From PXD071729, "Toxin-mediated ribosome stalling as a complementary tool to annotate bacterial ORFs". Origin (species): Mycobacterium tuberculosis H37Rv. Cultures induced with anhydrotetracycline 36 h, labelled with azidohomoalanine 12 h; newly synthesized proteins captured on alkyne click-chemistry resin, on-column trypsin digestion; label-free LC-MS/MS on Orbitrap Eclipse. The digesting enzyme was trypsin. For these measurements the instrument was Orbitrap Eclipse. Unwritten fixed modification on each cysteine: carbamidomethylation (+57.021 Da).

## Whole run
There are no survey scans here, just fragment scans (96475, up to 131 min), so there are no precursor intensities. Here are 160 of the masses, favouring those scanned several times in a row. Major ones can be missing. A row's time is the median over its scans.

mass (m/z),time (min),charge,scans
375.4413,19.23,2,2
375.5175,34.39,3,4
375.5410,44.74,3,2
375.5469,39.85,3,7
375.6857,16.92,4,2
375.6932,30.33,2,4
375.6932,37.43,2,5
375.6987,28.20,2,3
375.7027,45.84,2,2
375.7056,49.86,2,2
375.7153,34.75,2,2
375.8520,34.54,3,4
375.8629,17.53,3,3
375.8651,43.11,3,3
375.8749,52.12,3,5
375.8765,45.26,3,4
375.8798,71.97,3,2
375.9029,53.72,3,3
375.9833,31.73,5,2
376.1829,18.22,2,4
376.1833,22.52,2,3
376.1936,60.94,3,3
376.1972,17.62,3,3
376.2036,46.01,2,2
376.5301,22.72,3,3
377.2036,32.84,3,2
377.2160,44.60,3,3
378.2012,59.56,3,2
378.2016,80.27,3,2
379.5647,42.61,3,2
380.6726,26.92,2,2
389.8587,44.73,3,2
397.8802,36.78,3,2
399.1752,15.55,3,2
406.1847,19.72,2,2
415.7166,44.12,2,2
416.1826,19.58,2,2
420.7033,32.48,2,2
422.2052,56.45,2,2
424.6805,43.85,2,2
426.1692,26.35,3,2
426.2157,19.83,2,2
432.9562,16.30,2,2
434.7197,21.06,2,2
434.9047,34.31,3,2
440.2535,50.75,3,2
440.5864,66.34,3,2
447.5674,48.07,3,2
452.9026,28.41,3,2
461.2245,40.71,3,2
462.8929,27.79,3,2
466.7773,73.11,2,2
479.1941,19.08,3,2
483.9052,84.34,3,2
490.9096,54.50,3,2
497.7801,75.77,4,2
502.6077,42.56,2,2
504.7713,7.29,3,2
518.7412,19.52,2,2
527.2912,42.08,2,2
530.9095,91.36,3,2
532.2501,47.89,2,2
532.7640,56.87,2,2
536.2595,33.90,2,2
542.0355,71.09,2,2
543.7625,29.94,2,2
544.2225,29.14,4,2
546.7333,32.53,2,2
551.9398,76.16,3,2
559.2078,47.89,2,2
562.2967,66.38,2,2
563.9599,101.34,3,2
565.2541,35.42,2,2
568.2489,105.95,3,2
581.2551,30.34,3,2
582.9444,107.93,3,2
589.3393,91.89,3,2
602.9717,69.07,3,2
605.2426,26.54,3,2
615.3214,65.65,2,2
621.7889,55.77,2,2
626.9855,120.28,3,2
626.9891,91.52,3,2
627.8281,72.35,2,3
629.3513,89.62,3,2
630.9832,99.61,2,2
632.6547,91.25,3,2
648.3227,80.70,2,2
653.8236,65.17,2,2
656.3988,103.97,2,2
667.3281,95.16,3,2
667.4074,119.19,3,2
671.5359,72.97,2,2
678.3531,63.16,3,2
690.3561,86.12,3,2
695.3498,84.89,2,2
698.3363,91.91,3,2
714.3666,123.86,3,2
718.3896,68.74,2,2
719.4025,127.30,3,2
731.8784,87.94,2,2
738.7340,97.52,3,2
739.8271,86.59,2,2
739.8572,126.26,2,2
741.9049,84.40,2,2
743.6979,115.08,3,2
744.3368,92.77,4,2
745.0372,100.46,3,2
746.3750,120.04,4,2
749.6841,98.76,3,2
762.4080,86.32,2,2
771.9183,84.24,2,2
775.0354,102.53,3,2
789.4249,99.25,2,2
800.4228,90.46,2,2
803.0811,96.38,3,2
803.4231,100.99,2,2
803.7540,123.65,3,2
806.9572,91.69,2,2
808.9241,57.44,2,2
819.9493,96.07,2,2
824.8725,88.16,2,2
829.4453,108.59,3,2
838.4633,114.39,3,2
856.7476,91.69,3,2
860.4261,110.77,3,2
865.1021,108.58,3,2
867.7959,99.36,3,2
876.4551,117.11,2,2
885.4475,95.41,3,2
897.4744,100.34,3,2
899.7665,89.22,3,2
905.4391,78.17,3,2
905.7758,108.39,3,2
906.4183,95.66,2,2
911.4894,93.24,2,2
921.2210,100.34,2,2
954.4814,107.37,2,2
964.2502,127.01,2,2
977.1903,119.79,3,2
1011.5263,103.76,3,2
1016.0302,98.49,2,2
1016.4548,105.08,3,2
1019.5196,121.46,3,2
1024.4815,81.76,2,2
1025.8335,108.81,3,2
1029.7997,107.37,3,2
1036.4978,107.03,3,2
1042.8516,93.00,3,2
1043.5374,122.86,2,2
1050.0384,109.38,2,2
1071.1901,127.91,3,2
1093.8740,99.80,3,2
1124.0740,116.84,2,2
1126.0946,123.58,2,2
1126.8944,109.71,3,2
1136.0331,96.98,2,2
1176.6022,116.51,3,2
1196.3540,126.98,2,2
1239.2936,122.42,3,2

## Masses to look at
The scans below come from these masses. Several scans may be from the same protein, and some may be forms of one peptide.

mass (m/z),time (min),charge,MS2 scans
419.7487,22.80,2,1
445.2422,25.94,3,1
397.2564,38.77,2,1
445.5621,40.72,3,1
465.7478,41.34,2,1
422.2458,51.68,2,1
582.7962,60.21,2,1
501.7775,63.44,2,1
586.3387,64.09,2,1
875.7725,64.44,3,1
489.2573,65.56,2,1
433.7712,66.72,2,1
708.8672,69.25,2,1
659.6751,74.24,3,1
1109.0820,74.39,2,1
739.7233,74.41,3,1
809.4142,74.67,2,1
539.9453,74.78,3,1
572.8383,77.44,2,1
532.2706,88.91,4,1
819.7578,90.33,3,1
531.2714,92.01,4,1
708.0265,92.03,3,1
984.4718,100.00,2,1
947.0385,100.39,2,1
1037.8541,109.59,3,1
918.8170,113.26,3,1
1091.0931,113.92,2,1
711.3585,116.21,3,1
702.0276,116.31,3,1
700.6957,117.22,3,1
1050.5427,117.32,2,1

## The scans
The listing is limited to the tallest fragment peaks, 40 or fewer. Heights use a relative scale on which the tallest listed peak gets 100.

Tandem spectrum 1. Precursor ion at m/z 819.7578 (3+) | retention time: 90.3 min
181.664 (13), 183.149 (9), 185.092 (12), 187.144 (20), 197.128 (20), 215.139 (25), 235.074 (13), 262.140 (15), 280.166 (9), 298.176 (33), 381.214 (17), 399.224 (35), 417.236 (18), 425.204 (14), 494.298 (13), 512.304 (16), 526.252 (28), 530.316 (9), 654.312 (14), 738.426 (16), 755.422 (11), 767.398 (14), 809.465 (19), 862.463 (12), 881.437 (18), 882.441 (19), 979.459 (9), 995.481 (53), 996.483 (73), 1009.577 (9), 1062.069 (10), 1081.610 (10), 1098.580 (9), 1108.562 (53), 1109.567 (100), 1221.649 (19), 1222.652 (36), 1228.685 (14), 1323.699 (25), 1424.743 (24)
What each peak is: 1098.580 [y(10)]; 862.463 [y(17) 2+]; 235.074 [b(2)]
Top hit: SM[Oxidation]TPTSLGGTPVTIHLTVTDVDAK - 0.60 / none of these - 0.40
Probable co-eluting peptide: ITTTLLNNLQTYDK/2 at m/z 819.44, with 215.139 [b(2)]; 262.140 [y(2)]; 417.236 [b(4)]; 425.204 [y(3)]; 526.252 [y(4)]; 530.316 [b(5)]; 654.312 [y(5)]; 767.398 [y(6)]; 881.437 [y(7)]; 995.481 [y(8)]; 1108.562 [y(9)]; 1221.649 [y(10)]

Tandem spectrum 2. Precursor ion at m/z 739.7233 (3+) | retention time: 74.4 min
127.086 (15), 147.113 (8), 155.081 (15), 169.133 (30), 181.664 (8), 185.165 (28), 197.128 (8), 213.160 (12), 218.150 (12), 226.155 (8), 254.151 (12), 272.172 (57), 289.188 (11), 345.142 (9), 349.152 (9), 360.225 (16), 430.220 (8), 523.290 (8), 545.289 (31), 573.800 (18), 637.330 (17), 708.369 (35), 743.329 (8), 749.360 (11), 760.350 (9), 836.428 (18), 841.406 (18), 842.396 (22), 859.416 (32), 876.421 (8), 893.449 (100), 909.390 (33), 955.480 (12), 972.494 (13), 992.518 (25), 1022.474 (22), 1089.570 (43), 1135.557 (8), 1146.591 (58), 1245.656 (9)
What each peak is: 147.113 [y(1)]; 218.150 [y(2)]; 289.188 [y(3)]; 360.225 [y(4)]; 523.290 [y(5)]; 637.330 [y(6)]; 708.369 [y(7)]; 836.428 [y(8)]; 893.449 [y(9)]; 992.518 [y(10)]; 1089.570 [y(11)]; 545.289 [y(11) 2+]; 1146.591 [y(12)]; 573.800 [y(12) 2+]; 1245.656 [y(13)]; 213.160 [b(2)]; 859.416 [b(9)]; 972.494 [b(10)]; 876.421 [y(9)-NH3]; 841.406 [b(9)-H2O]; 842.396 [b(9)-NH3]; 955.480 [b(10)-NH3]; 185.165 [a(2)]; 127.086 [internal GP-CO]; 155.081 [internal GP]; 169.133 [internal PV-CO]; 197.128 [internal PV]; 254.151 [internal VGP]; 349.152 [internal ANY]
Top hit: LVNTSSEAGLVGPVGQANYAAAK - 0.99
Probable co-eluting peptide: ASADLLCYAQDPR/2 at m/z 740.35, with 272.172 [y(2)]; 345.142 [b(4)]; 749.360 [y(6)]; 909.390 [y(7)]; 1022.474 [y(8)]; 1135.557 [y(9)]

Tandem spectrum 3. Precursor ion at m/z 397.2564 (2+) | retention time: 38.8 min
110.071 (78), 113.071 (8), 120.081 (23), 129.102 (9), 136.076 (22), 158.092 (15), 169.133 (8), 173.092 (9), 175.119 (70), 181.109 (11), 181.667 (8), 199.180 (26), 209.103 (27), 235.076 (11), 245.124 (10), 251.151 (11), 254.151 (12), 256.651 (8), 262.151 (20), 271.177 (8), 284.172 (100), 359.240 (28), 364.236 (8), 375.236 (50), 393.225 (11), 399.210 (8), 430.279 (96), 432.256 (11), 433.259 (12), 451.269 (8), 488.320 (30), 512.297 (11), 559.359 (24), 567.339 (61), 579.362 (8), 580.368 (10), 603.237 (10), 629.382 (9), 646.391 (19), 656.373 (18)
What each peak is: 175.119 [y(1)]; 359.240 [y(3)]; 430.279 [y(4)]; 567.339 [y(5)]; 284.172 [y(5) 2+]; 364.236 [b(3)]; 158.092 [y(1)-NH3]; 271.177 [y(2)-NH3]; 199.180 [a(2)]; 181.109 [internal HA-CO]; 209.103 [internal HA]; 251.151 [internal IH]; 393.225 [internal IHAA]; 110.071 [Imm-H]
Top hit: LIHAALR - 0.90

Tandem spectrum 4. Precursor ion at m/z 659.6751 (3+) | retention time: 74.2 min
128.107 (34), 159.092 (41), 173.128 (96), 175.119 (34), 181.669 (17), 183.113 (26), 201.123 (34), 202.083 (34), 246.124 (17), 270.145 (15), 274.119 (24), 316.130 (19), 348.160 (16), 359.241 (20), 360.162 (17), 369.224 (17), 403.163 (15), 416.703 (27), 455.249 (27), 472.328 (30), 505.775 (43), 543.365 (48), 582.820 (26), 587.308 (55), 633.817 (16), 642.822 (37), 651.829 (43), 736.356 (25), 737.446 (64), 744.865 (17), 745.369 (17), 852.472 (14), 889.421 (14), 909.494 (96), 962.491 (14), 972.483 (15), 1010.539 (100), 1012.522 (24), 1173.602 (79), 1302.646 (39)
What each peak is: -
Top hit: unknown
Some peaks fit a peptide that may have been co-isolated: VTSNSWEYTGDGHALALR/3 at m/z 659.65, with 175.119 [y(1)]; 201.123 [b(2)]; 359.241 [y(3)]; 472.328 [y(4)]; 543.365 [y(5)]; 737.446 [y(7)]; 852.472 [y(8)]; 909.494 [y(9)]; 1010.539 [y(10)]; 1173.602 [y(11)]; 1302.646 [y(12)]

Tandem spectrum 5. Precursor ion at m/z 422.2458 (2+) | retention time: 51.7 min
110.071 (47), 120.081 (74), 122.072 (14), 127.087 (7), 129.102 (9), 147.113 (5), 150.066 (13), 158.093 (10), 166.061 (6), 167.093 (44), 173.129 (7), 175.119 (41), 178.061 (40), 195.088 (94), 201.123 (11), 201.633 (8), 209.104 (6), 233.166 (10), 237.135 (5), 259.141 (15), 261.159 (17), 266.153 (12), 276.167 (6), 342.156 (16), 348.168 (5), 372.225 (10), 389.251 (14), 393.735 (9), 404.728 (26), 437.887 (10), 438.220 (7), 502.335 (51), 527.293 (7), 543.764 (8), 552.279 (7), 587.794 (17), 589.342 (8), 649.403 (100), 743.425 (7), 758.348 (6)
What each peak is: 175.119 [y(1)]; 276.167 [y(2)]; 389.251 [y(3)]; 502.335 [y(4)]; 649.403 [y(5)]; 393.735 [y(6) 2+]; 195.088 [b(2)]; 342.156 [b(3)]; 158.093 [y(1)-NH3]; 259.141 [y(2)-NH3]; 372.225 [y(3)-NH3]; 167.093 [a(2)]; 233.166 [internal FL-CO]; 261.159 [internal FL]; 110.071 [Imm-H]; 120.081 [Imm-F]
Top hit: GHFLLTR - 0.99

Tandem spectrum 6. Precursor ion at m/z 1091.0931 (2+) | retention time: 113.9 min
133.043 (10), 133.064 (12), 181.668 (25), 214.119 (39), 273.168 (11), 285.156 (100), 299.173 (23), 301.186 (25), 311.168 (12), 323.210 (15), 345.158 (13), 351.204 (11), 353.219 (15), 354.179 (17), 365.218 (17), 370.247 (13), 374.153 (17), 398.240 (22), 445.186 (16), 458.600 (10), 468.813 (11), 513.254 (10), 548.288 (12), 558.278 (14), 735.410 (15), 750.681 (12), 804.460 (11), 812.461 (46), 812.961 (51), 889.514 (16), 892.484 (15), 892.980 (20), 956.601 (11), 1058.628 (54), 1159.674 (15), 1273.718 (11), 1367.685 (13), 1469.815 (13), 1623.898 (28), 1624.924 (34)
What each peak is: 365.218 [y(3)]; 735.410 [y(6)]; 1058.628 [y(9)]; 1159.674 [y(10)]; 1273.718 [y(11)]; 1623.898 [y(15)]; 812.461 [y(15) 2+]; 892.484 [y(16) 2+]; 214.119 [b(2)]; 285.156 [b(3)]; 398.240 [b(4)]; 558.278 [b(5)]; 370.247 [a(4)]; 299.173 [internal NAL]; 345.158 [internal ALC]; 351.204 [internal PGPV]; 133.043 [Imm-C(cam)]; 812.961 [y(15) 2+ isotope]; 892.980 [y(16) 2+ isotope]
Top hit: VNALCPGPVNTPLLQELFAK - 0.99

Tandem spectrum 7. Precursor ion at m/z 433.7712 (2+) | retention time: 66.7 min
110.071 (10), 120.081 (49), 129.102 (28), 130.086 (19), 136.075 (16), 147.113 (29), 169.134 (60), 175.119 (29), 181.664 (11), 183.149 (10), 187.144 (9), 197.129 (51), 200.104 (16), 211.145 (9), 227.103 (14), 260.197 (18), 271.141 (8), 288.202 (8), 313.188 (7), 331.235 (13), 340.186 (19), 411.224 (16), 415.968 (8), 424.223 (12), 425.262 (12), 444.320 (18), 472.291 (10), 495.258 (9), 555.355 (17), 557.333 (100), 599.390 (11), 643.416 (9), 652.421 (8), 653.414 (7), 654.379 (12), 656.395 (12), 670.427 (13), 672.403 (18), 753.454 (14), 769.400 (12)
What each peak is: 147.113 [y(1)]; 331.235 [y(3)]; 557.333 [y(5)]; 656.395 [y(6)]; 753.454 [y(7)]; 211.145 [b(2)]; 129.102 [y(1)-H2O]; 130.086 [y(1)-NH3]; 183.149 [a(2)]; 425.262 [prec-NH3 2+]; 340.186 [internal PEL]; 411.224 [internal PELA]
Top hit: IPVPELAK - 0.98

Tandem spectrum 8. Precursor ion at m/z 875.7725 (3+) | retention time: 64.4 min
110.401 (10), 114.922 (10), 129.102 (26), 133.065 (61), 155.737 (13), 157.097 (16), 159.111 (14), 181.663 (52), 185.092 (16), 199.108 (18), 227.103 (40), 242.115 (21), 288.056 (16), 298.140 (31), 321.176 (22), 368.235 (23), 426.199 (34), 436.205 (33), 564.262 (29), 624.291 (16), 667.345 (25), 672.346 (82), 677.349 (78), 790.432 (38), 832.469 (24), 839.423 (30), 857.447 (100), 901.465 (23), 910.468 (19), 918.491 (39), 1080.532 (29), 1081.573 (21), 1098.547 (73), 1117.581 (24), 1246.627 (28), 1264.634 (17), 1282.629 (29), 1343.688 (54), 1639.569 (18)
What each peak is: 321.176 [y(3)]; 436.205 [y(4)]; 564.262 [y(5)]; 677.349 [y(6)]; 790.432 [y(7)]; 918.491 [y(8)]; 1117.581 [y(10)]; 1246.627 [y(11)]; 1343.688 [y(12)]; 672.346 [y(12) 2+]; 857.447 [b(9)]; 1098.547 [b(12)]; 1282.629 [b(14)]; 129.102 [y(1)-H2O]; 901.465 [y(8)-NH3]; 839.423 [b(9)-H2O]; 1080.532 [b(12)-H2O]; 1264.634 [b(14)-H2O]; 157.097 [internal SP-CO]; 185.092 [internal SP]; 199.108 [internal PT]; 227.103 [internal PE]; 242.115 [internal SPG]; 298.140 [internal PEA]; 426.199 [internal PEAQ]; 667.345 [internal PEAQQI]
Top hit: KPTTASSPSPGSPSPEAQQILQDSSK - 0.90

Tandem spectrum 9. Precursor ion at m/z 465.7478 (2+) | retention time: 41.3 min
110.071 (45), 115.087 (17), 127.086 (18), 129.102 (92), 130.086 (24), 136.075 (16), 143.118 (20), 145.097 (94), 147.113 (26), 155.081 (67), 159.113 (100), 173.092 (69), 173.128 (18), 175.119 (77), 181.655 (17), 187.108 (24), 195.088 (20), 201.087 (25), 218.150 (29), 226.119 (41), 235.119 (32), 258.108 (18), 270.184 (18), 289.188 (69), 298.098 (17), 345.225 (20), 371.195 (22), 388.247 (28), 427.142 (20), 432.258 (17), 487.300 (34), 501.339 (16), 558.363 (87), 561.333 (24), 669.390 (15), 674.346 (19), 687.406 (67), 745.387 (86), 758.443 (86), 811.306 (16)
What each peak is: -
Top hit: unidentified
Some peaks fit a peptide that may have been co-isolated: ATAEGLVAAK/2 at m/z 465.77, with 147.113 [y(1)]; 173.092 [b(2)]; 218.150 [y(2)]; 289.188 [y(3)]; 501.339 [y(5)]; 558.363 [y(6)]; 687.406 [y(7)]; 758.443 [y(8)]

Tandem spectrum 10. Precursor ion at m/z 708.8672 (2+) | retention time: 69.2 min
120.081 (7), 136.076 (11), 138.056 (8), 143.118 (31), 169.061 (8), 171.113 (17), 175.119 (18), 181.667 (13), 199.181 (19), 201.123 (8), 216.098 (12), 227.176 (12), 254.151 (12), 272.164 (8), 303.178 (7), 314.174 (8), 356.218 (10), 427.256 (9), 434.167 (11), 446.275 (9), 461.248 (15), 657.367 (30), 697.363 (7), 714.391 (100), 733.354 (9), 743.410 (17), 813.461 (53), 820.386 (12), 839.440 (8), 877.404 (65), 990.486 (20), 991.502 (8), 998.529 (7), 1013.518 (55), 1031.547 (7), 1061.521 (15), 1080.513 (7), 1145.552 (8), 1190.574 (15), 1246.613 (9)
What each peak is: 175.119 [y(1)]; 446.275 [y(4)]; 733.354 [y(7)]; 820.386 [y(8)]; 877.404 [y(9)]; 990.486 [y(10)]; 1061.521 [y(11)]; 1190.574 [y(12)]; 227.176 [b(2)]; 356.218 [b(3)]; 427.256 [b(4)]; 199.181 [a(2)]; 254.151 [internal SLA-H2O]; 272.164 [internal SLA]; 314.174 [internal LEA]
Top hit: ILEAIGSGDDSLAR - 0.90

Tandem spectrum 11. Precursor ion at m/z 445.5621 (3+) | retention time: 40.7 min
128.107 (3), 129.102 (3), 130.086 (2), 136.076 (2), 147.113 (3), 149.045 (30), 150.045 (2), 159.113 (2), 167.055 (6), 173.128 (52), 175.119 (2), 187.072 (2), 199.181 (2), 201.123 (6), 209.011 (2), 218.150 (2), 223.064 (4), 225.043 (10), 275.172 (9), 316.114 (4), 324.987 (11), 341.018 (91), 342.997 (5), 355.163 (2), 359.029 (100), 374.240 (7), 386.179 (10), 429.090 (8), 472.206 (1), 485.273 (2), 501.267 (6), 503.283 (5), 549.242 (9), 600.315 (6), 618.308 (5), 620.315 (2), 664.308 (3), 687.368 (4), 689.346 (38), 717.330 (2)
What each peak is: 147.113 [y(1)]; 501.267 [y(5)]; 687.368 [y(7)]; 386.179 [b(4)]; 549.242 [b(5)]; 129.102 [y(1)-H2O]; 130.086 [y(1)-NH3]; 717.330 [b(7)-H2O]; 136.076 [Imm-Y]
Top hit: RGGDYVSVGPAEK - 0.90
Probable co-eluting peptide: SIADEVGAK/2 at m/z 445.24, with 201.123 [b(2)]; 218.150 [y(2)]; 275.172 [y(3)]; 374.240 [y(4)]; 503.283 [y(5)]; 618.308 [y(6)]; 689.346 [y(7)]

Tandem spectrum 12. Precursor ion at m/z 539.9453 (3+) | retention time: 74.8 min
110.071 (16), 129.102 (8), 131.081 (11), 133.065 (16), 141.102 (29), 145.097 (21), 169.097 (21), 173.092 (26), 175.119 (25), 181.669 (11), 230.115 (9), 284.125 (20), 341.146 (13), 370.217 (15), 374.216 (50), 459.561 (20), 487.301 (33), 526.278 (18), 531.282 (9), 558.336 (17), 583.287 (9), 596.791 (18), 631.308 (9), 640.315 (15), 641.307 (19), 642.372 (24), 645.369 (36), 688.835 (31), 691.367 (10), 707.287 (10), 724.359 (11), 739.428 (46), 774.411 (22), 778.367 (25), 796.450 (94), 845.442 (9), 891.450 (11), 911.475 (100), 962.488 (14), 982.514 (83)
What each peak is: 175.119 [y(1)]; 374.216 [y(4)]; 487.301 [y(5)]; 558.336 [y(6)]; 645.369 [y(7)]; 774.411 [y(8)]; 845.442 [y(9)]; 583.287 [b(7)-H2O]; 131.081 [a(2)]
Top hit: SATQAAAATAESALGAAR - 0.90
Probable co-eluting peptide: TAAPSTEALHDGFFR/3 at m/z 540.60, with 173.092 [b(2)]; 526.278 [y(4)]; 641.307 [y(5)]; 778.367 [y(6)]; 891.450 [y(7)]; 962.488 [y(8)]

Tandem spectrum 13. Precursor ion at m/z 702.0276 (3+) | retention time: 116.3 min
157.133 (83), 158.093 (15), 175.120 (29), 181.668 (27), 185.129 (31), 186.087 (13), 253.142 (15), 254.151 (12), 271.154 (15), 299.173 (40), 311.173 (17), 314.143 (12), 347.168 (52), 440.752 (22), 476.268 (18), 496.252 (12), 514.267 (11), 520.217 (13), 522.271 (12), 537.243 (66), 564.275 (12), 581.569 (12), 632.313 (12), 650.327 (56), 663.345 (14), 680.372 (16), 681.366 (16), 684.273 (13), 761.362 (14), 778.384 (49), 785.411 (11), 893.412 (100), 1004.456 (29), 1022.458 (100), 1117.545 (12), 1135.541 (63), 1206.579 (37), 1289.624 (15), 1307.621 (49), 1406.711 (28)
What each peak is: 175.120 [y(1)]; 347.168 [y(3)]; 537.243 [y(4)]; 650.327 [y(5)]; 778.384 [y(6)]; 893.412 [y(7)]; 1022.458 [y(8)]; 1135.541 [y(9)]; 1206.579 [y(10)]; 1307.621 [y(11)]; 185.129 [b(2)]; 299.173 [b(3)]; 158.093 [y(1)-NH3]; 520.217 [y(4)-NH3]; 632.313 [y(5)-H2O]; 761.362 [y(6)-NH3]; 1289.624 [y(11)-H2O]; 680.372 [b(8)-H2O]; 157.133 [a(2)]; 186.087 [internal NA]
Top hit: ALNAGATVVTALEDQLW[Trp->Kynurenin]GDR - 0.90

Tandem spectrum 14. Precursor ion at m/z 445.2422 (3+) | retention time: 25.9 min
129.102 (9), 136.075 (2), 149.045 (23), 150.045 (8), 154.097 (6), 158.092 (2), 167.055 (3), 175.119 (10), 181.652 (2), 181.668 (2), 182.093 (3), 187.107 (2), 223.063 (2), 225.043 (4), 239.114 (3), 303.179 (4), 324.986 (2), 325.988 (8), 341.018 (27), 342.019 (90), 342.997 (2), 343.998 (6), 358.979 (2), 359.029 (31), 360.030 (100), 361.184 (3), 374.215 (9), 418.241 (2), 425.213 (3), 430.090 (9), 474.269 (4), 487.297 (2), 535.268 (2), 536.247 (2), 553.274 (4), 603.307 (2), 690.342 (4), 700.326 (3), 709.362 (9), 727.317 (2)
What each peak is: -
Top hit: unidentified

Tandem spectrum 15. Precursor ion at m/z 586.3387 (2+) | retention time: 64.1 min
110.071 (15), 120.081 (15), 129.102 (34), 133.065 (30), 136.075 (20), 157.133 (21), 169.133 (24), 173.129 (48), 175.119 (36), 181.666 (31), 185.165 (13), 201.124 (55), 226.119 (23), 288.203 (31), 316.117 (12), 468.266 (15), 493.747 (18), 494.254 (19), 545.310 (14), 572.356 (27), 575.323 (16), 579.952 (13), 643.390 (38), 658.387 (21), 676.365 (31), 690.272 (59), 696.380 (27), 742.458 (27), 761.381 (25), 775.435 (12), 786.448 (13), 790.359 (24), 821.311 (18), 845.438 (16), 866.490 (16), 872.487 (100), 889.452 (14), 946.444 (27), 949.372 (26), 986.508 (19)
What each peak is: 175.119 [y(1)]; 288.203 [y(2)]; 575.323 [y(5)]; 676.365 [y(6)]; 775.435 [y(7)]; 872.487 [y(8)]; 201.124 [b(2)]; 173.129 [a(2)]
Top hit: TVVPVTATDIR - 0.99
Probable co-eluting peptide: RTSDDDMAGLDLGHVR/3 at m/z 586.61, with 468.266 [y(4)]; 690.272 [b(6)]; 696.380 [y(6)]; 821.311 [b(7)]; 866.490 [y(8)]; 949.372 [b(9)]

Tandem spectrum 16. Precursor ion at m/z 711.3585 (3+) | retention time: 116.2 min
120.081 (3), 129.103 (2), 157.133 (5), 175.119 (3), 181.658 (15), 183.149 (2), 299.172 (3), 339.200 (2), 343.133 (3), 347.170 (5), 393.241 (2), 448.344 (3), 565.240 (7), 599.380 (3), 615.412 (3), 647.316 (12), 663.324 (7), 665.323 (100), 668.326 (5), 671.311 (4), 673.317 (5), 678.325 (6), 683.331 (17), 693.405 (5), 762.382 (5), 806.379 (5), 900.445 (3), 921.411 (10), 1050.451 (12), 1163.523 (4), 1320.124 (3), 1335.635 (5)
Relative to scan 13, this peptide measures about 27.99 Da heavier. Shared peaks include scan 13's b(3), y(1) and y(3). Shifted by that mass: that scan's y(4) to 565.240, y(5) to 678.325, y(6) to 806.379, y(7) to 921.411, y(8) to 1050.451.
What each peak is: 175.119 [y(1)]; 347.170 [y(3)]; 565.240 [y(4)]; 678.325 [y(5)]; 806.379 [y(6)]; 921.411 [y(7)]; 1050.451 [y(8)]; 1163.523 [y(9)]; 1335.635 [y(11)]; 299.172 [b(3)]; 157.133 [a(2)]
Top hit: ALNAGATVVTALEDQLW[Dioxidation]GDR - 0.90

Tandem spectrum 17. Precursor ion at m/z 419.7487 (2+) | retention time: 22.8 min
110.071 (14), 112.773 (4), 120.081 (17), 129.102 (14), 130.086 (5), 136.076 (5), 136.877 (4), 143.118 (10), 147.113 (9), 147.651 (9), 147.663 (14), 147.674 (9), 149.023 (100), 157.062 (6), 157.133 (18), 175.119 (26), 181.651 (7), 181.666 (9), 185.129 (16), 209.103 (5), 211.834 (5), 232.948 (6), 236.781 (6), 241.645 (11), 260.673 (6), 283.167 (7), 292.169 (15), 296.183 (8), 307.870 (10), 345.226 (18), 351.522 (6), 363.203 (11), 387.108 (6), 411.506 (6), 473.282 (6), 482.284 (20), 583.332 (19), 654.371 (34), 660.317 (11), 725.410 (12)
What each peak is: 175.119 [y(1)]; 345.226 [y(3)]; 482.284 [y(4)]; 241.645 [y(4) 2+]; 583.332 [y(5)]; 292.169 [y(5) 2+]; 654.371 [y(6)]; 725.410 [y(7)]; 363.203 [y(7) 2+]; 185.129 [b(2)]; 283.167 [y(5)-H2O 2+]; 157.133 [a(2)]; 209.103 [internal HA]; 110.071 [Imm-H]
Top hit: LAATHAVR - 0.99

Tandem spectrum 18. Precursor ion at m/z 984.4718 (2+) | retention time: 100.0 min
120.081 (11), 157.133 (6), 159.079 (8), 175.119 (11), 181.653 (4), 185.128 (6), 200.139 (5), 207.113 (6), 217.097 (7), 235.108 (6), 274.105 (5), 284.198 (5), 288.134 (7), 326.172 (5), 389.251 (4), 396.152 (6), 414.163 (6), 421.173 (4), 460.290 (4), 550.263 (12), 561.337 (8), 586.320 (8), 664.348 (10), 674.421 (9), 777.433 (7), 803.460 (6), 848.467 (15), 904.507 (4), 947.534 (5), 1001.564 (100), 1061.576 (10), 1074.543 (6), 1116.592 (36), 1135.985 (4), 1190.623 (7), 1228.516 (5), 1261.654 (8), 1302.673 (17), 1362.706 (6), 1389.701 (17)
What each peak is: 175.119 [y(1)]; 389.251 [y(3)]; 460.290 [y(4)]; 561.337 [y(5)]; 674.421 [y(6)]; 803.460 [y(7)]; 904.507 [y(8)]; 1001.564 [y(9)]; 1116.592 [y(10)]; 1302.673 [y(11)]; 1389.701 [y(12)]; 235.108 [b(2)]; 421.173 [b(4)]; 217.097 [b(2)-H2O]; 288.134 [b(3)-H2O]; 207.113 [a(2)]; 274.105 [internal SAD]; 120.081 [Imm-F]
Top hit: FSADGTSWDPTELTATLR - 0.99
Probable co-eluting peptide: TDQKLPDIYIAM[Oxidation]GQTAENVAIMTGISR/3 at m/z 984.83, with 586.320 [b(5)]; 664.348 [y(6)]; 777.433 [y(7)]; 848.467 [y(8)]; 947.534 [y(9)]; 1061.576 [y(10)]; 1074.543 [b(9)]; 1190.623 [y(11)]; 1261.654 [y(12)]; 1362.706 [y(13)]

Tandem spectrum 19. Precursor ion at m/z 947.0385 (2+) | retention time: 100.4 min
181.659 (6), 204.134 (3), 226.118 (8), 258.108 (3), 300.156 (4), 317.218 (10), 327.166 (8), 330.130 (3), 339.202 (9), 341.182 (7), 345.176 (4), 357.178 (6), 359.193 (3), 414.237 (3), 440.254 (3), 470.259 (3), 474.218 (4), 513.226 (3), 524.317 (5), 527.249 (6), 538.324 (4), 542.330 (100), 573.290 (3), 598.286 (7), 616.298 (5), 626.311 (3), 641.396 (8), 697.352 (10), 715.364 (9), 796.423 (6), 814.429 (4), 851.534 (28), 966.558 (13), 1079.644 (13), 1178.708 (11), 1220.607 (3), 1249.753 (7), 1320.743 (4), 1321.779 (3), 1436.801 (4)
What each peak is: 204.134 [y(2)]; 317.218 [y(3)]; 542.330 [y(5)]; 641.396 [y(6)]; 851.534 [y(8)]; 966.558 [y(9)]; 1079.644 [y(10)]; 1178.708 [y(11)]; 1249.753 [y(12)]; 345.176 [b(4)]; 573.290 [b(6)]; 715.364 [b(8)]; 814.429 [b(9)]; 226.118 [b(3)-H2O]; 327.166 [b(4)-H2O]; 440.254 [b(5)-H2O]; 626.311 [b(7)-H2O]; 697.352 [b(8)-H2O]; 796.423 [b(9)-H2O]; 258.108 [internal DAA]; 300.156 [internal IDA]; 339.202 [internal PQL]; 357.178 [internal DAAV]; 359.193 [internal SGTI]
Top hit: VSGTIDAAVIDPIVPQLGK - 0.99

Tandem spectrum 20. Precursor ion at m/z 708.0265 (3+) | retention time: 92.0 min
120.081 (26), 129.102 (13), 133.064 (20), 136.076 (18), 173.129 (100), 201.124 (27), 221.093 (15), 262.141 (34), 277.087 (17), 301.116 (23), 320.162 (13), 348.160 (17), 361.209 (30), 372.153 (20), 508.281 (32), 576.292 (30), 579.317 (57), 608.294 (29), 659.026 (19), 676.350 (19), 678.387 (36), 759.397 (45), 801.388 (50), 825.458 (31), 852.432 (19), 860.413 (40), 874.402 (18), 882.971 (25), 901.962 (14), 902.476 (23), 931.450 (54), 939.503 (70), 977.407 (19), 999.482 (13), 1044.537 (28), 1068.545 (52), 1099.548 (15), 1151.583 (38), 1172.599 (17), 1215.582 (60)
What each peak is: 759.397 [y(13) 2+]; 852.432 [y(15) 2+]; 901.962 [y(16) 2+]; 221.093 [b(2)]; 320.162 [b(3)]; 120.081 [Imm-F]; 136.076 [Imm-Y]
Top hit: YGVVADPFGHHWSLGQPVR - 0.60 / none of these - 0.40
Probable co-eluting peptide: TVM[Oxidation]ENFVAFVDK/2 at m/z 708.35, with 201.124 [b(2)]; 262.141 [y(2)]; 348.160 [b(3)]; 361.209 [y(3)]; 508.281 [y(4)]; 579.317 [y(5)]; 678.387 [y(6)]; 825.458 [y(7)]; 939.503 [y(8)]; 1068.545 [y(9)]; 1215.582 [y(10)]

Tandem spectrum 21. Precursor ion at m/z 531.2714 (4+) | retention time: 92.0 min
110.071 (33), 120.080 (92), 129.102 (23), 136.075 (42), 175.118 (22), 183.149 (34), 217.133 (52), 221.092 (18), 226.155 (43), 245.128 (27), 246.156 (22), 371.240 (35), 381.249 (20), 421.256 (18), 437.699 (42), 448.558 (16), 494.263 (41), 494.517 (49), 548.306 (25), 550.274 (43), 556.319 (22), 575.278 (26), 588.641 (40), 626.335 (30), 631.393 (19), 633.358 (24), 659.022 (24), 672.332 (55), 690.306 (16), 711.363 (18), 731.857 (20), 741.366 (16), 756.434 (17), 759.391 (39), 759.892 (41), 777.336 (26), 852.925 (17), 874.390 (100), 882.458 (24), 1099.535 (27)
What each peak is: 175.118 [y(1)]; 371.240 [y(3)]; 556.319 [y(5)]; 756.434 [y(7)]; 759.391 [y(13) 2+]; 221.092 [b(2)]; 110.071 [Imm-H]; 120.080 [Imm-F]; 136.075 [Imm-Y]; 759.892 [y(13) 2+ isotope]
Top hit: YGVVADPFGHHWSLGQPVR - 0.90
Probable co-eluting peptide: FPLGLIHPFPKPSDAEEAR/4 at m/z 531.03, with 245.128 [b(2)]; 246.156 [y(2)]; 575.278 [y(5)]; 690.306 [y(6)]; 777.336 [y(7)]; 874.390 [y(8)]; 1099.535 [y(10)]

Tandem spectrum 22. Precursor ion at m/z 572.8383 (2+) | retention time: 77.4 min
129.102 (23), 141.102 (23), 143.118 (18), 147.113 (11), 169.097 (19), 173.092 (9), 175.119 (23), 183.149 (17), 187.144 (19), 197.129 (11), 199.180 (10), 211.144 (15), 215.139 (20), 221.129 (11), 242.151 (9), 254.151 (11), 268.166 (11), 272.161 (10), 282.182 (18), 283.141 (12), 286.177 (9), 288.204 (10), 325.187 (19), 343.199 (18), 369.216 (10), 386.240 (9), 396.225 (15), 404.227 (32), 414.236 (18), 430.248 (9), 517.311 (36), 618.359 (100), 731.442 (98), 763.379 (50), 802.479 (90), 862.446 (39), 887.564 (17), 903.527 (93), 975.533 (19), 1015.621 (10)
What each peak is: 175.119 [y(1)]; 404.227 [y(4)]; 517.311 [y(5)]; 618.359 [y(6)]; 731.442 [y(7)]; 802.479 [y(8)]; 903.527 [y(9)]; 242.151 [b(3)]; 343.199 [b(4)]; 414.236 [b(5)]; 325.187 [b(4)-H2O]; 396.225 [b(5)-H2O]; 386.240 [a(5)]; 173.092 [internal TA]; 187.144 [internal IT-CO]; 197.129 [internal IT-H2O]; 215.139 [internal IT]; 254.151 [internal GIT-H2O]; 268.166 [internal ITA-H2O]; 272.161 [internal GIT]; 286.177 [internal ITA]
Top hit: AGITALTLSAAR - 0.99

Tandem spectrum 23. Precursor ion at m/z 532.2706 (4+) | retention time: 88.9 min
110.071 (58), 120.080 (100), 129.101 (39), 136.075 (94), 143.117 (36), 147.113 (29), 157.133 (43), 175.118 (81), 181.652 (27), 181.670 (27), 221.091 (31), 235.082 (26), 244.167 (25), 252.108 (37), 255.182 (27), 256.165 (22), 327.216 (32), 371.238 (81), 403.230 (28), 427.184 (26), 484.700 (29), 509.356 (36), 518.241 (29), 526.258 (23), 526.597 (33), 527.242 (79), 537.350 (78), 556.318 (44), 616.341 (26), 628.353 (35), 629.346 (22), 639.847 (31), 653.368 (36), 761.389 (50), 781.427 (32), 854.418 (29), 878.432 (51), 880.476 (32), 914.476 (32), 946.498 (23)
What each peak is: 175.118 [y(1)]; 371.238 [y(3)]; 556.318 [y(5)]; 946.498 [y(8)]; 761.389 [y(13) 2+]; 854.418 [y(15) 2+]; 221.091 [b(2)]; 256.165 [internal GVV]; 110.071 [Imm-H]; 120.080 [Imm-F]; 136.075 [Imm-Y]
Top hit: YGVVADPFGHHW[Trp->Kynurenin]SLGQPVR - 0.35 / none of these - 0.65

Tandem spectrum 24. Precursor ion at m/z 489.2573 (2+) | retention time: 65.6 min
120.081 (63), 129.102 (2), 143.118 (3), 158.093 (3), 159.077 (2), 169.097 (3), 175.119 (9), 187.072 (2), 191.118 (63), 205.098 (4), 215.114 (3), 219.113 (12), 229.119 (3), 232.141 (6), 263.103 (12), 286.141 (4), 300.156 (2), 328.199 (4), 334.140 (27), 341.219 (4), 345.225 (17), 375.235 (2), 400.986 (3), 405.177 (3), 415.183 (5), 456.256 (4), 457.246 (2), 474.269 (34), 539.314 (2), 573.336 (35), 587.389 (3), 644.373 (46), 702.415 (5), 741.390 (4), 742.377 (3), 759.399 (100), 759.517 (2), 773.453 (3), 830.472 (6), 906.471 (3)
What each peak is: 175.119 [y(1)]; 232.141 [y(2)]; 345.225 [y(3)]; 474.269 [y(4)]; 573.336 [y(5)]; 644.373 [y(6)]; 759.399 [y(7)]; 906.471 [y(8)]; 219.113 [b(2)]; 334.140 [b(3)]; 405.177 [b(4)]; 158.093 [y(1)-NH3]; 215.114 [y(2)-NH3]; 328.199 [y(3)-NH3]; 456.256 [y(4)-H2O]; 457.246 [y(4)-NH3]; 741.390 [y(7)-H2O]; 742.377 [y(7)-NH3]; 191.118 [a(2)]; 159.077 [internal DA-CO]; 187.072 [internal DA]; 229.119 [internal VE]; 263.103 [internal FD]; 286.141 [internal DAV]; 300.156 [internal AVE]; 415.183 [internal DAVE]; 120.081 [Imm-F]
Top hit: AFDAVELGR - 0.99
Probable co-eluting peptide: FGADIVVTR/2 at m/z 489.28, with 205.098 [b(2)]; 375.235 [y(3)]; 587.389 [y(5)]; 702.415 [y(6)]; 773.453 [y(7)]; 830.472 [y(8)]

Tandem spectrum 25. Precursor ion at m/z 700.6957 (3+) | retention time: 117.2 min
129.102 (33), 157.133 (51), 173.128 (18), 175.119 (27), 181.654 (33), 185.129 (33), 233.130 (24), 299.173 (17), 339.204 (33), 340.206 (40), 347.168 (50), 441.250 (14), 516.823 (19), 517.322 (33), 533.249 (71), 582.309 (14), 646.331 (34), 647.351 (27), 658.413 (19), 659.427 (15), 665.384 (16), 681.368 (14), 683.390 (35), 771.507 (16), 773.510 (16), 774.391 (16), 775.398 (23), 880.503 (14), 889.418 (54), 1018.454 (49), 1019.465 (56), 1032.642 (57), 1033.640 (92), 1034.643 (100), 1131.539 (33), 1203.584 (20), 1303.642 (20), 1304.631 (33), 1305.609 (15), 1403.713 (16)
Relative to scan 13, this peptide measures about 4.00 Da lighter. The peaks in common include scan 13's b(2), b(3), y(1) and y(3). Moved by the same mass: scan 13's y(4) to 533.249, y(5) to 646.331, y(6) to 774.391, y(7) to 889.418, y(8) to 1018.454.
What each peak is: 175.119 [y(1)]; 347.168 [y(3)]; 533.249 [y(4)]; 646.331 [y(5)]; 774.391 [y(6)]; 889.418 [y(7)]; 1018.454 [y(8)]; 1131.539 [y(9)]; 1303.642 [y(11)]; 185.129 [b(2)]; 299.173 [b(3)]; 681.368 [b(8)-NH3]; 880.503 [b(10)-H2O]; 157.133 [a(2)]; 1019.465 [y(8) isotope]
Top hit: ALNAGATVVTALEDQLWGDR - 0.99

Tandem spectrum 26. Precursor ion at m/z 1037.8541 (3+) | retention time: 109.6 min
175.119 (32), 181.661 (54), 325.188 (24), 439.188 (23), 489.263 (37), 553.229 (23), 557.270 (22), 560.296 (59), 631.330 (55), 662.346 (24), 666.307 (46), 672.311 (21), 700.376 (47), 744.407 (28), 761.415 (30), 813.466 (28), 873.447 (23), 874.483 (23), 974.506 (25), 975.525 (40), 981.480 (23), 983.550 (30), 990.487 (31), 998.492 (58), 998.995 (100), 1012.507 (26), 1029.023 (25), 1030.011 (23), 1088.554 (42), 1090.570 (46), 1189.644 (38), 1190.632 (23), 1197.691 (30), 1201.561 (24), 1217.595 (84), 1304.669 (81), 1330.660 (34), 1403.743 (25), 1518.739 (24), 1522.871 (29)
What each peak is: 175.119 [y(1)]; 489.263 [y(3)]; 560.296 [y(4)]; 631.330 [y(5)]; 744.407 [y(6)]; 873.447 [y(7)]; 974.506 [y(8)]; 1088.554 [y(9)]; 1217.595 [y(10)]; 1330.660 [y(11)]; 998.492 [y(17) 2+]; 1012.507 [b(10)-NH3]; 553.229 [internal PPEDN]; 666.307 [internal PPEDNL]; 998.995 [y(17) 2+ isotope]
Top hit: IDIAFNNAGISPPEDNLIENTELAAWQR - 0.90
Probable co-eluting peptide: LPNMTDVDVDTIVSEAISR/2 at m/z 1038.02, with 325.188 [b(3)]; 662.346 [y(6)]; 761.415 [y(7)]; 1090.570 [y(10)]; 1189.644 [y(11)]; 1304.669 [y(12)]; 1403.743 [y(13)]

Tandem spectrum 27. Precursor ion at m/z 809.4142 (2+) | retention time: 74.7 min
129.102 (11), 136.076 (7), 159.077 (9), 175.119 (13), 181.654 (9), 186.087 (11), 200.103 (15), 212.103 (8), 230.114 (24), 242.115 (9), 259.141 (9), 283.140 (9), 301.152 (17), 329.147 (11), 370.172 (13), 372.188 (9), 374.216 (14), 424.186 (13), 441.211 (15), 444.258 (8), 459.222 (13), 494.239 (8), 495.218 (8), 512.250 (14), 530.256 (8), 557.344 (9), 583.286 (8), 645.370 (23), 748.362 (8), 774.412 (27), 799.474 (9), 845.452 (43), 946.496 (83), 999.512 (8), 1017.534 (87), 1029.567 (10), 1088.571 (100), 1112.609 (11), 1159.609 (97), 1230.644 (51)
The same neutral mass as scan 12, at another charge and at about the same time. Shared peaks include scan 12's y(1), y(4), y(7), y(8) and y(9).
What each peak is: 175.119 [y(1)]; 374.216 [y(4)]; 645.370 [y(7)]; 774.412 [y(8)]; 845.452 [y(9)]; 946.496 [y(10)]; 1017.534 [y(11)]; 1088.571 [y(12)]; 1159.609 [y(13)]; 1230.644 [y(14)]; 159.077 [b(2)]; 459.222 [b(5)]; 530.256 [b(6)]; 242.115 [b(3)-H2O]; 370.172 [b(4)-H2O]; 441.211 [b(5)-H2O]; 512.250 [b(6)-H2O]; 583.286 [b(7)-H2O]; 200.103 [internal QA]; 212.103 [internal TQ-H2O]; 230.114 [internal TQ]; 283.140 [internal ATQ-H2O]; 301.152 [internal ATQ]; 372.188 [internal ATQA]
Top hit: SATQAAAATAESALGAAR - 0.99

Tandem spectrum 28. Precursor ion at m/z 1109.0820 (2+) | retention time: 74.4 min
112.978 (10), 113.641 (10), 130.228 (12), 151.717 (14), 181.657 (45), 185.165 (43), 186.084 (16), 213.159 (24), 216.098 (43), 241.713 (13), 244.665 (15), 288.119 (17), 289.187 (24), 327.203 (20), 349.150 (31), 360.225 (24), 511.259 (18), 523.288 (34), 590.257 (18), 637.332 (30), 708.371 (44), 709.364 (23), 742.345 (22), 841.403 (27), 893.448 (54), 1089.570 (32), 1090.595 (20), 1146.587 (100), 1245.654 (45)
Same neutral mass as scan 2, at another charge and at about the same time. Recurring here: that scan's y(4), y(5), y(6), y(7), y(9), y(11), y(12) and y(13).
What each peak is: 289.187 [y(3)]; 360.225 [y(4)]; 523.288 [y(5)]; 637.332 [y(6)]; 708.371 [y(7)]; 893.448 [y(9)]; 1089.570 [y(11)]; 1146.587 [y(12)]; 1245.654 [y(13)]; 213.159 [b(2)]; 327.203 [b(3)]; 841.403 [b(9)-H2O]; 185.165 [a(2)]; 216.098 [internal NT]; 288.119 [internal SEA]; 349.150 [internal ANY]
Top hit: LVNTSSEAGLVGPVGQANYAAAK - 0.99

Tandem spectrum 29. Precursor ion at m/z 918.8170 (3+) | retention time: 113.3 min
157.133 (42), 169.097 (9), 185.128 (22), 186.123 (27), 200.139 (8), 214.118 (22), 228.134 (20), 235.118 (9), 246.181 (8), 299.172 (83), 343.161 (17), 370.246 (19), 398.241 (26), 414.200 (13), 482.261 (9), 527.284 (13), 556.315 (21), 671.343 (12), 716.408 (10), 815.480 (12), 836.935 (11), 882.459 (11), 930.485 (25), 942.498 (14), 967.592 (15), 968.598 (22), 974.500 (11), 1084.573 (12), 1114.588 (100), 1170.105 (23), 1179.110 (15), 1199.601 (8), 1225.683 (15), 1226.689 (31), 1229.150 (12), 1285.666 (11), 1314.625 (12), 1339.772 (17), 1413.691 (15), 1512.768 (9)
What each peak is: 246.181 [y(2)]; 556.315 [y(4)]; 671.343 [y(5)]; 942.498 [y(8)]; 1084.573 [y(10)]; 1199.601 [y(11)]; 1314.625 [y(12)]; 1413.691 [y(13)]; 1512.768 [y(14)]; 930.485 [y(17) 2+]; 1114.588 [y(21) 2+]; 1179.110 [y(22) 2+]; 1285.666 [y(24) 2+]; 185.128 [b(2)]; 299.172 [b(3)]; 398.241 [b(4)]; 527.284 [b(5)]; 1170.105 [y(22)-H2O 2+]; 157.133 [a(2)]; 370.246 [a(4)]; 169.097 [internal PA]; 186.123 [internal NV-CO]; 200.139 [internal IN-CO]; 214.118 [internal NV]; 228.134 [internal IN]; 235.118 [internal PH]; 343.161 [internal NVE]
Top hit: AINVEPALSPHLVVDDAASAIDFYVK - 0.99

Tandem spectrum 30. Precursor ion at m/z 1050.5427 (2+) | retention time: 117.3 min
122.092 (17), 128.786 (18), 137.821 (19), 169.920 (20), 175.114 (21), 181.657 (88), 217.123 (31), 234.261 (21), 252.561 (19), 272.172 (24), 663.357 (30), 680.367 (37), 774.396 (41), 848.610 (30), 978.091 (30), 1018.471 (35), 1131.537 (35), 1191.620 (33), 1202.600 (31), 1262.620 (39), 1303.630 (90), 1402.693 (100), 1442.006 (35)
Same neutral mass as scan 25, at another charge and at about the same time. The peaks in common include that scan's y(6), y(8), y(9) and y(11).
What each peak is: 774.396 [y(6)]; 1018.471 [y(8)]; 1131.537 [y(9)]; 1202.600 [y(10)]; 1303.630 [y(11)]; 1402.693 [y(12)]; 680.367 [b(8)-H2O]
Top hit: ALNAGATVVTALEDQLWGDR - 0.90

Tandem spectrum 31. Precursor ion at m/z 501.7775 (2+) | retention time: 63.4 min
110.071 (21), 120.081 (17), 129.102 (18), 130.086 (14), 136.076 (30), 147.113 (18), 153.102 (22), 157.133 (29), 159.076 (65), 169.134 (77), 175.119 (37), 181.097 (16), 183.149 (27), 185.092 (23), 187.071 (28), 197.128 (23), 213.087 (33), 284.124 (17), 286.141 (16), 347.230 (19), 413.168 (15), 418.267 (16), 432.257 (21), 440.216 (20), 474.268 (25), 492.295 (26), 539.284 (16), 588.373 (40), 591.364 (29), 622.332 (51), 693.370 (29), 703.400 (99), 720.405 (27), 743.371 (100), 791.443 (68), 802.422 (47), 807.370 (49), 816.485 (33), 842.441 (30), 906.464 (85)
What each peak is: 147.113 [y(1)]; 347.230 [y(3)]; 418.267 [y(4)]; 588.373 [y(6)]; 703.400 [y(7)]; 816.485 [y(8)]; 187.071 [b(2)]; 129.102 [y(1)-H2O]; 130.086 [y(1)-NH3]; 159.076 [a(2)]; 286.141 [internal IDG]
Top hit: DAIDGLATVK - 0.99

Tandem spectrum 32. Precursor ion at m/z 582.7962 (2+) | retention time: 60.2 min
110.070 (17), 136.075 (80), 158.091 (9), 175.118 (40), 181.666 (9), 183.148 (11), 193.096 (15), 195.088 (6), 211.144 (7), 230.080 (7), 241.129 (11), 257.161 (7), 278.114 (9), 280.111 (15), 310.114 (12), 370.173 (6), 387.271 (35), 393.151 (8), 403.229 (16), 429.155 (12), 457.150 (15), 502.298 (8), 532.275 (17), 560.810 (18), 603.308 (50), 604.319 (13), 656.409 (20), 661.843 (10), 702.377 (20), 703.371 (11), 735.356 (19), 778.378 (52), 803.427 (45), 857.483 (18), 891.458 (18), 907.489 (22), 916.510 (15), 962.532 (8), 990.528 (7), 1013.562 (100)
What each peak is: 175.118 [y(1)]; 656.409 [y(6)]; 857.483 [y(8)]; 158.091 [y(1)-NH3]; 280.111 [a(2)]
Top hit: CFSNPALVTR - 0.65 / none of these - 0.35
Probable co-eluting peptide: GGYM[Oxidation]DGHPLTVAEVER/3 at m/z 582.94, with 278.114 [b(3)]; 403.229 [y(3)]; 532.275 [y(4)]; 603.308 [y(5)]; 702.377 [y(6)]; 803.427 [y(7)]; 916.510 [y(8)]; 1013.562 [y(9)]

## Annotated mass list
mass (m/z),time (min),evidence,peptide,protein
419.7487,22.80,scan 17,LAATHAVR,Hydroxylase (O05773)
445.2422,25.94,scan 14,unknown,-
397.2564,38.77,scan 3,LIHAALR,Rv0887c
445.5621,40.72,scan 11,RGGDYVSVGPAEK,lprF
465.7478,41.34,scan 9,unknown,-
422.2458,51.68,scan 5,GHFLLTR,chsB1
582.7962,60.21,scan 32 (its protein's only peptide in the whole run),CFSNPALVTR (uncertain),"Rv2957, if the peptide is right (rests on one peptide)"
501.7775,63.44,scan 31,DAIDGLATVK,lprF
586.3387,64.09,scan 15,TVVPVTATDIR,nadR
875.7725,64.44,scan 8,KPTTASSPSPGSPSPEAQQILQDSSK,lprF
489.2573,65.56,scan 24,AFDAVELGR,Rv0887c
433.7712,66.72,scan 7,IPVPELAK,Possible oxidoreductase (O69692)
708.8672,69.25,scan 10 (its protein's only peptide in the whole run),ILEAIGSGDDSLAR,Probable transcriptional regulatory protein (Probably GntR-family) (P95098) (rests on one peptide)
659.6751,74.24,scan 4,unknown,-
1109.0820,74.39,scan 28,LVNTSSEAGLVGPVGQANYAAAK,chsB1
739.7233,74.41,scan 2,LVNTSSEAGLVGPVGQANYAAAK,chsB1
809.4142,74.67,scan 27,SATQAAAATAESALGAAR,Hydroxylase (O05773)
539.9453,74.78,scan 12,SATQAAAATAESALGAAR,Hydroxylase (O05773)
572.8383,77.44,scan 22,AGITALTLSAAR,chsB1
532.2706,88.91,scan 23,YGVVADPFGHHW[Trp->Kynurenin]SLGQPVR (only a guess),"Rv0887c, if the peptide is right"
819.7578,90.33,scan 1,SM[Oxidation]TPTSLGGTPVTIHLTVTDVDAK (uncertain),"Rv0887c, if the peptide is right"
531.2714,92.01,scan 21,YGVVADPFGHHWSLGQPVR,Rv0887c
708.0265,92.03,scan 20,YGVVADPFGHHWSLGQPVR (uncertain),"Rv0887c, if the peptide is right"
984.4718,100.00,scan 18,FSADGTSWDPTELTATLR,chsB1
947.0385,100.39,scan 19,VSGTIDAAVIDPIVPQLGK,lprF
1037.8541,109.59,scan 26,IDIAFNNAGISPPEDNLIENTELAAWQR,Probable short-chain type dehydrogenase/reductase (I6Y1W3)
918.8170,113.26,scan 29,AINVEPALSPHLVVDDAASAIDFYVK,Rv0887c
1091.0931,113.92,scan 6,VNALCPGPVNTPLLQELFAK,Probable short-chain type dehydrogenase/reductase (I6Y1W3)
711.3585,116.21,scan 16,ALNAGATVVTALEDQLW[Dioxidation]GDR,Rv0887c
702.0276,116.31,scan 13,ALNAGATVVTALEDQLW[Trp->Kynurenin]GDR,Rv0887c
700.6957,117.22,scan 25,ALNAGATVVTALEDQLWGDR,Rv0887c
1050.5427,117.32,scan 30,ALNAGATVVTALEDQLWGDR,Rv0887c

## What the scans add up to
- Scans 2, 5, 18, 22 and 28: 4 peptides of Hydroxyacyl-CoA dehydrogenase ChsB1 (chsB1, O53547). These scans cover residues 135-141, 163-197 and 280-297 of its 317 residues.
- Scans 3, 13, 16, 21, 24, 25, 29 and 30: 5 peptides of Uncharacterized protein Rv0887c (Rv0887c, P9WKQ3). These scans cover residues 20-54, 62-68 and 115-153 of its 170 residues. Scans 1, 20 and 23 may belong here too.
- Scans 6 and 26: 2 peptides of Probable short-chain type dehydrogenase/reductase (Rv2857c, I6Y1W3). These scans cover residues 83-110 and 182-201 of its 258 residues.
- Scans 8, 11, 19 and 31: 4 peptides of Putative diacylated glycolipid transporter LprF (lprF, P9WK47). These scans cover residues 42-67, 136-148 and 178-206 of its 261 residues.
- Scans 12, 17 and 27: 2 peptides of Hydroxylase (Rv3094c, O05773). These scans cover residues 260-277 and 307-314 of its 376 residues.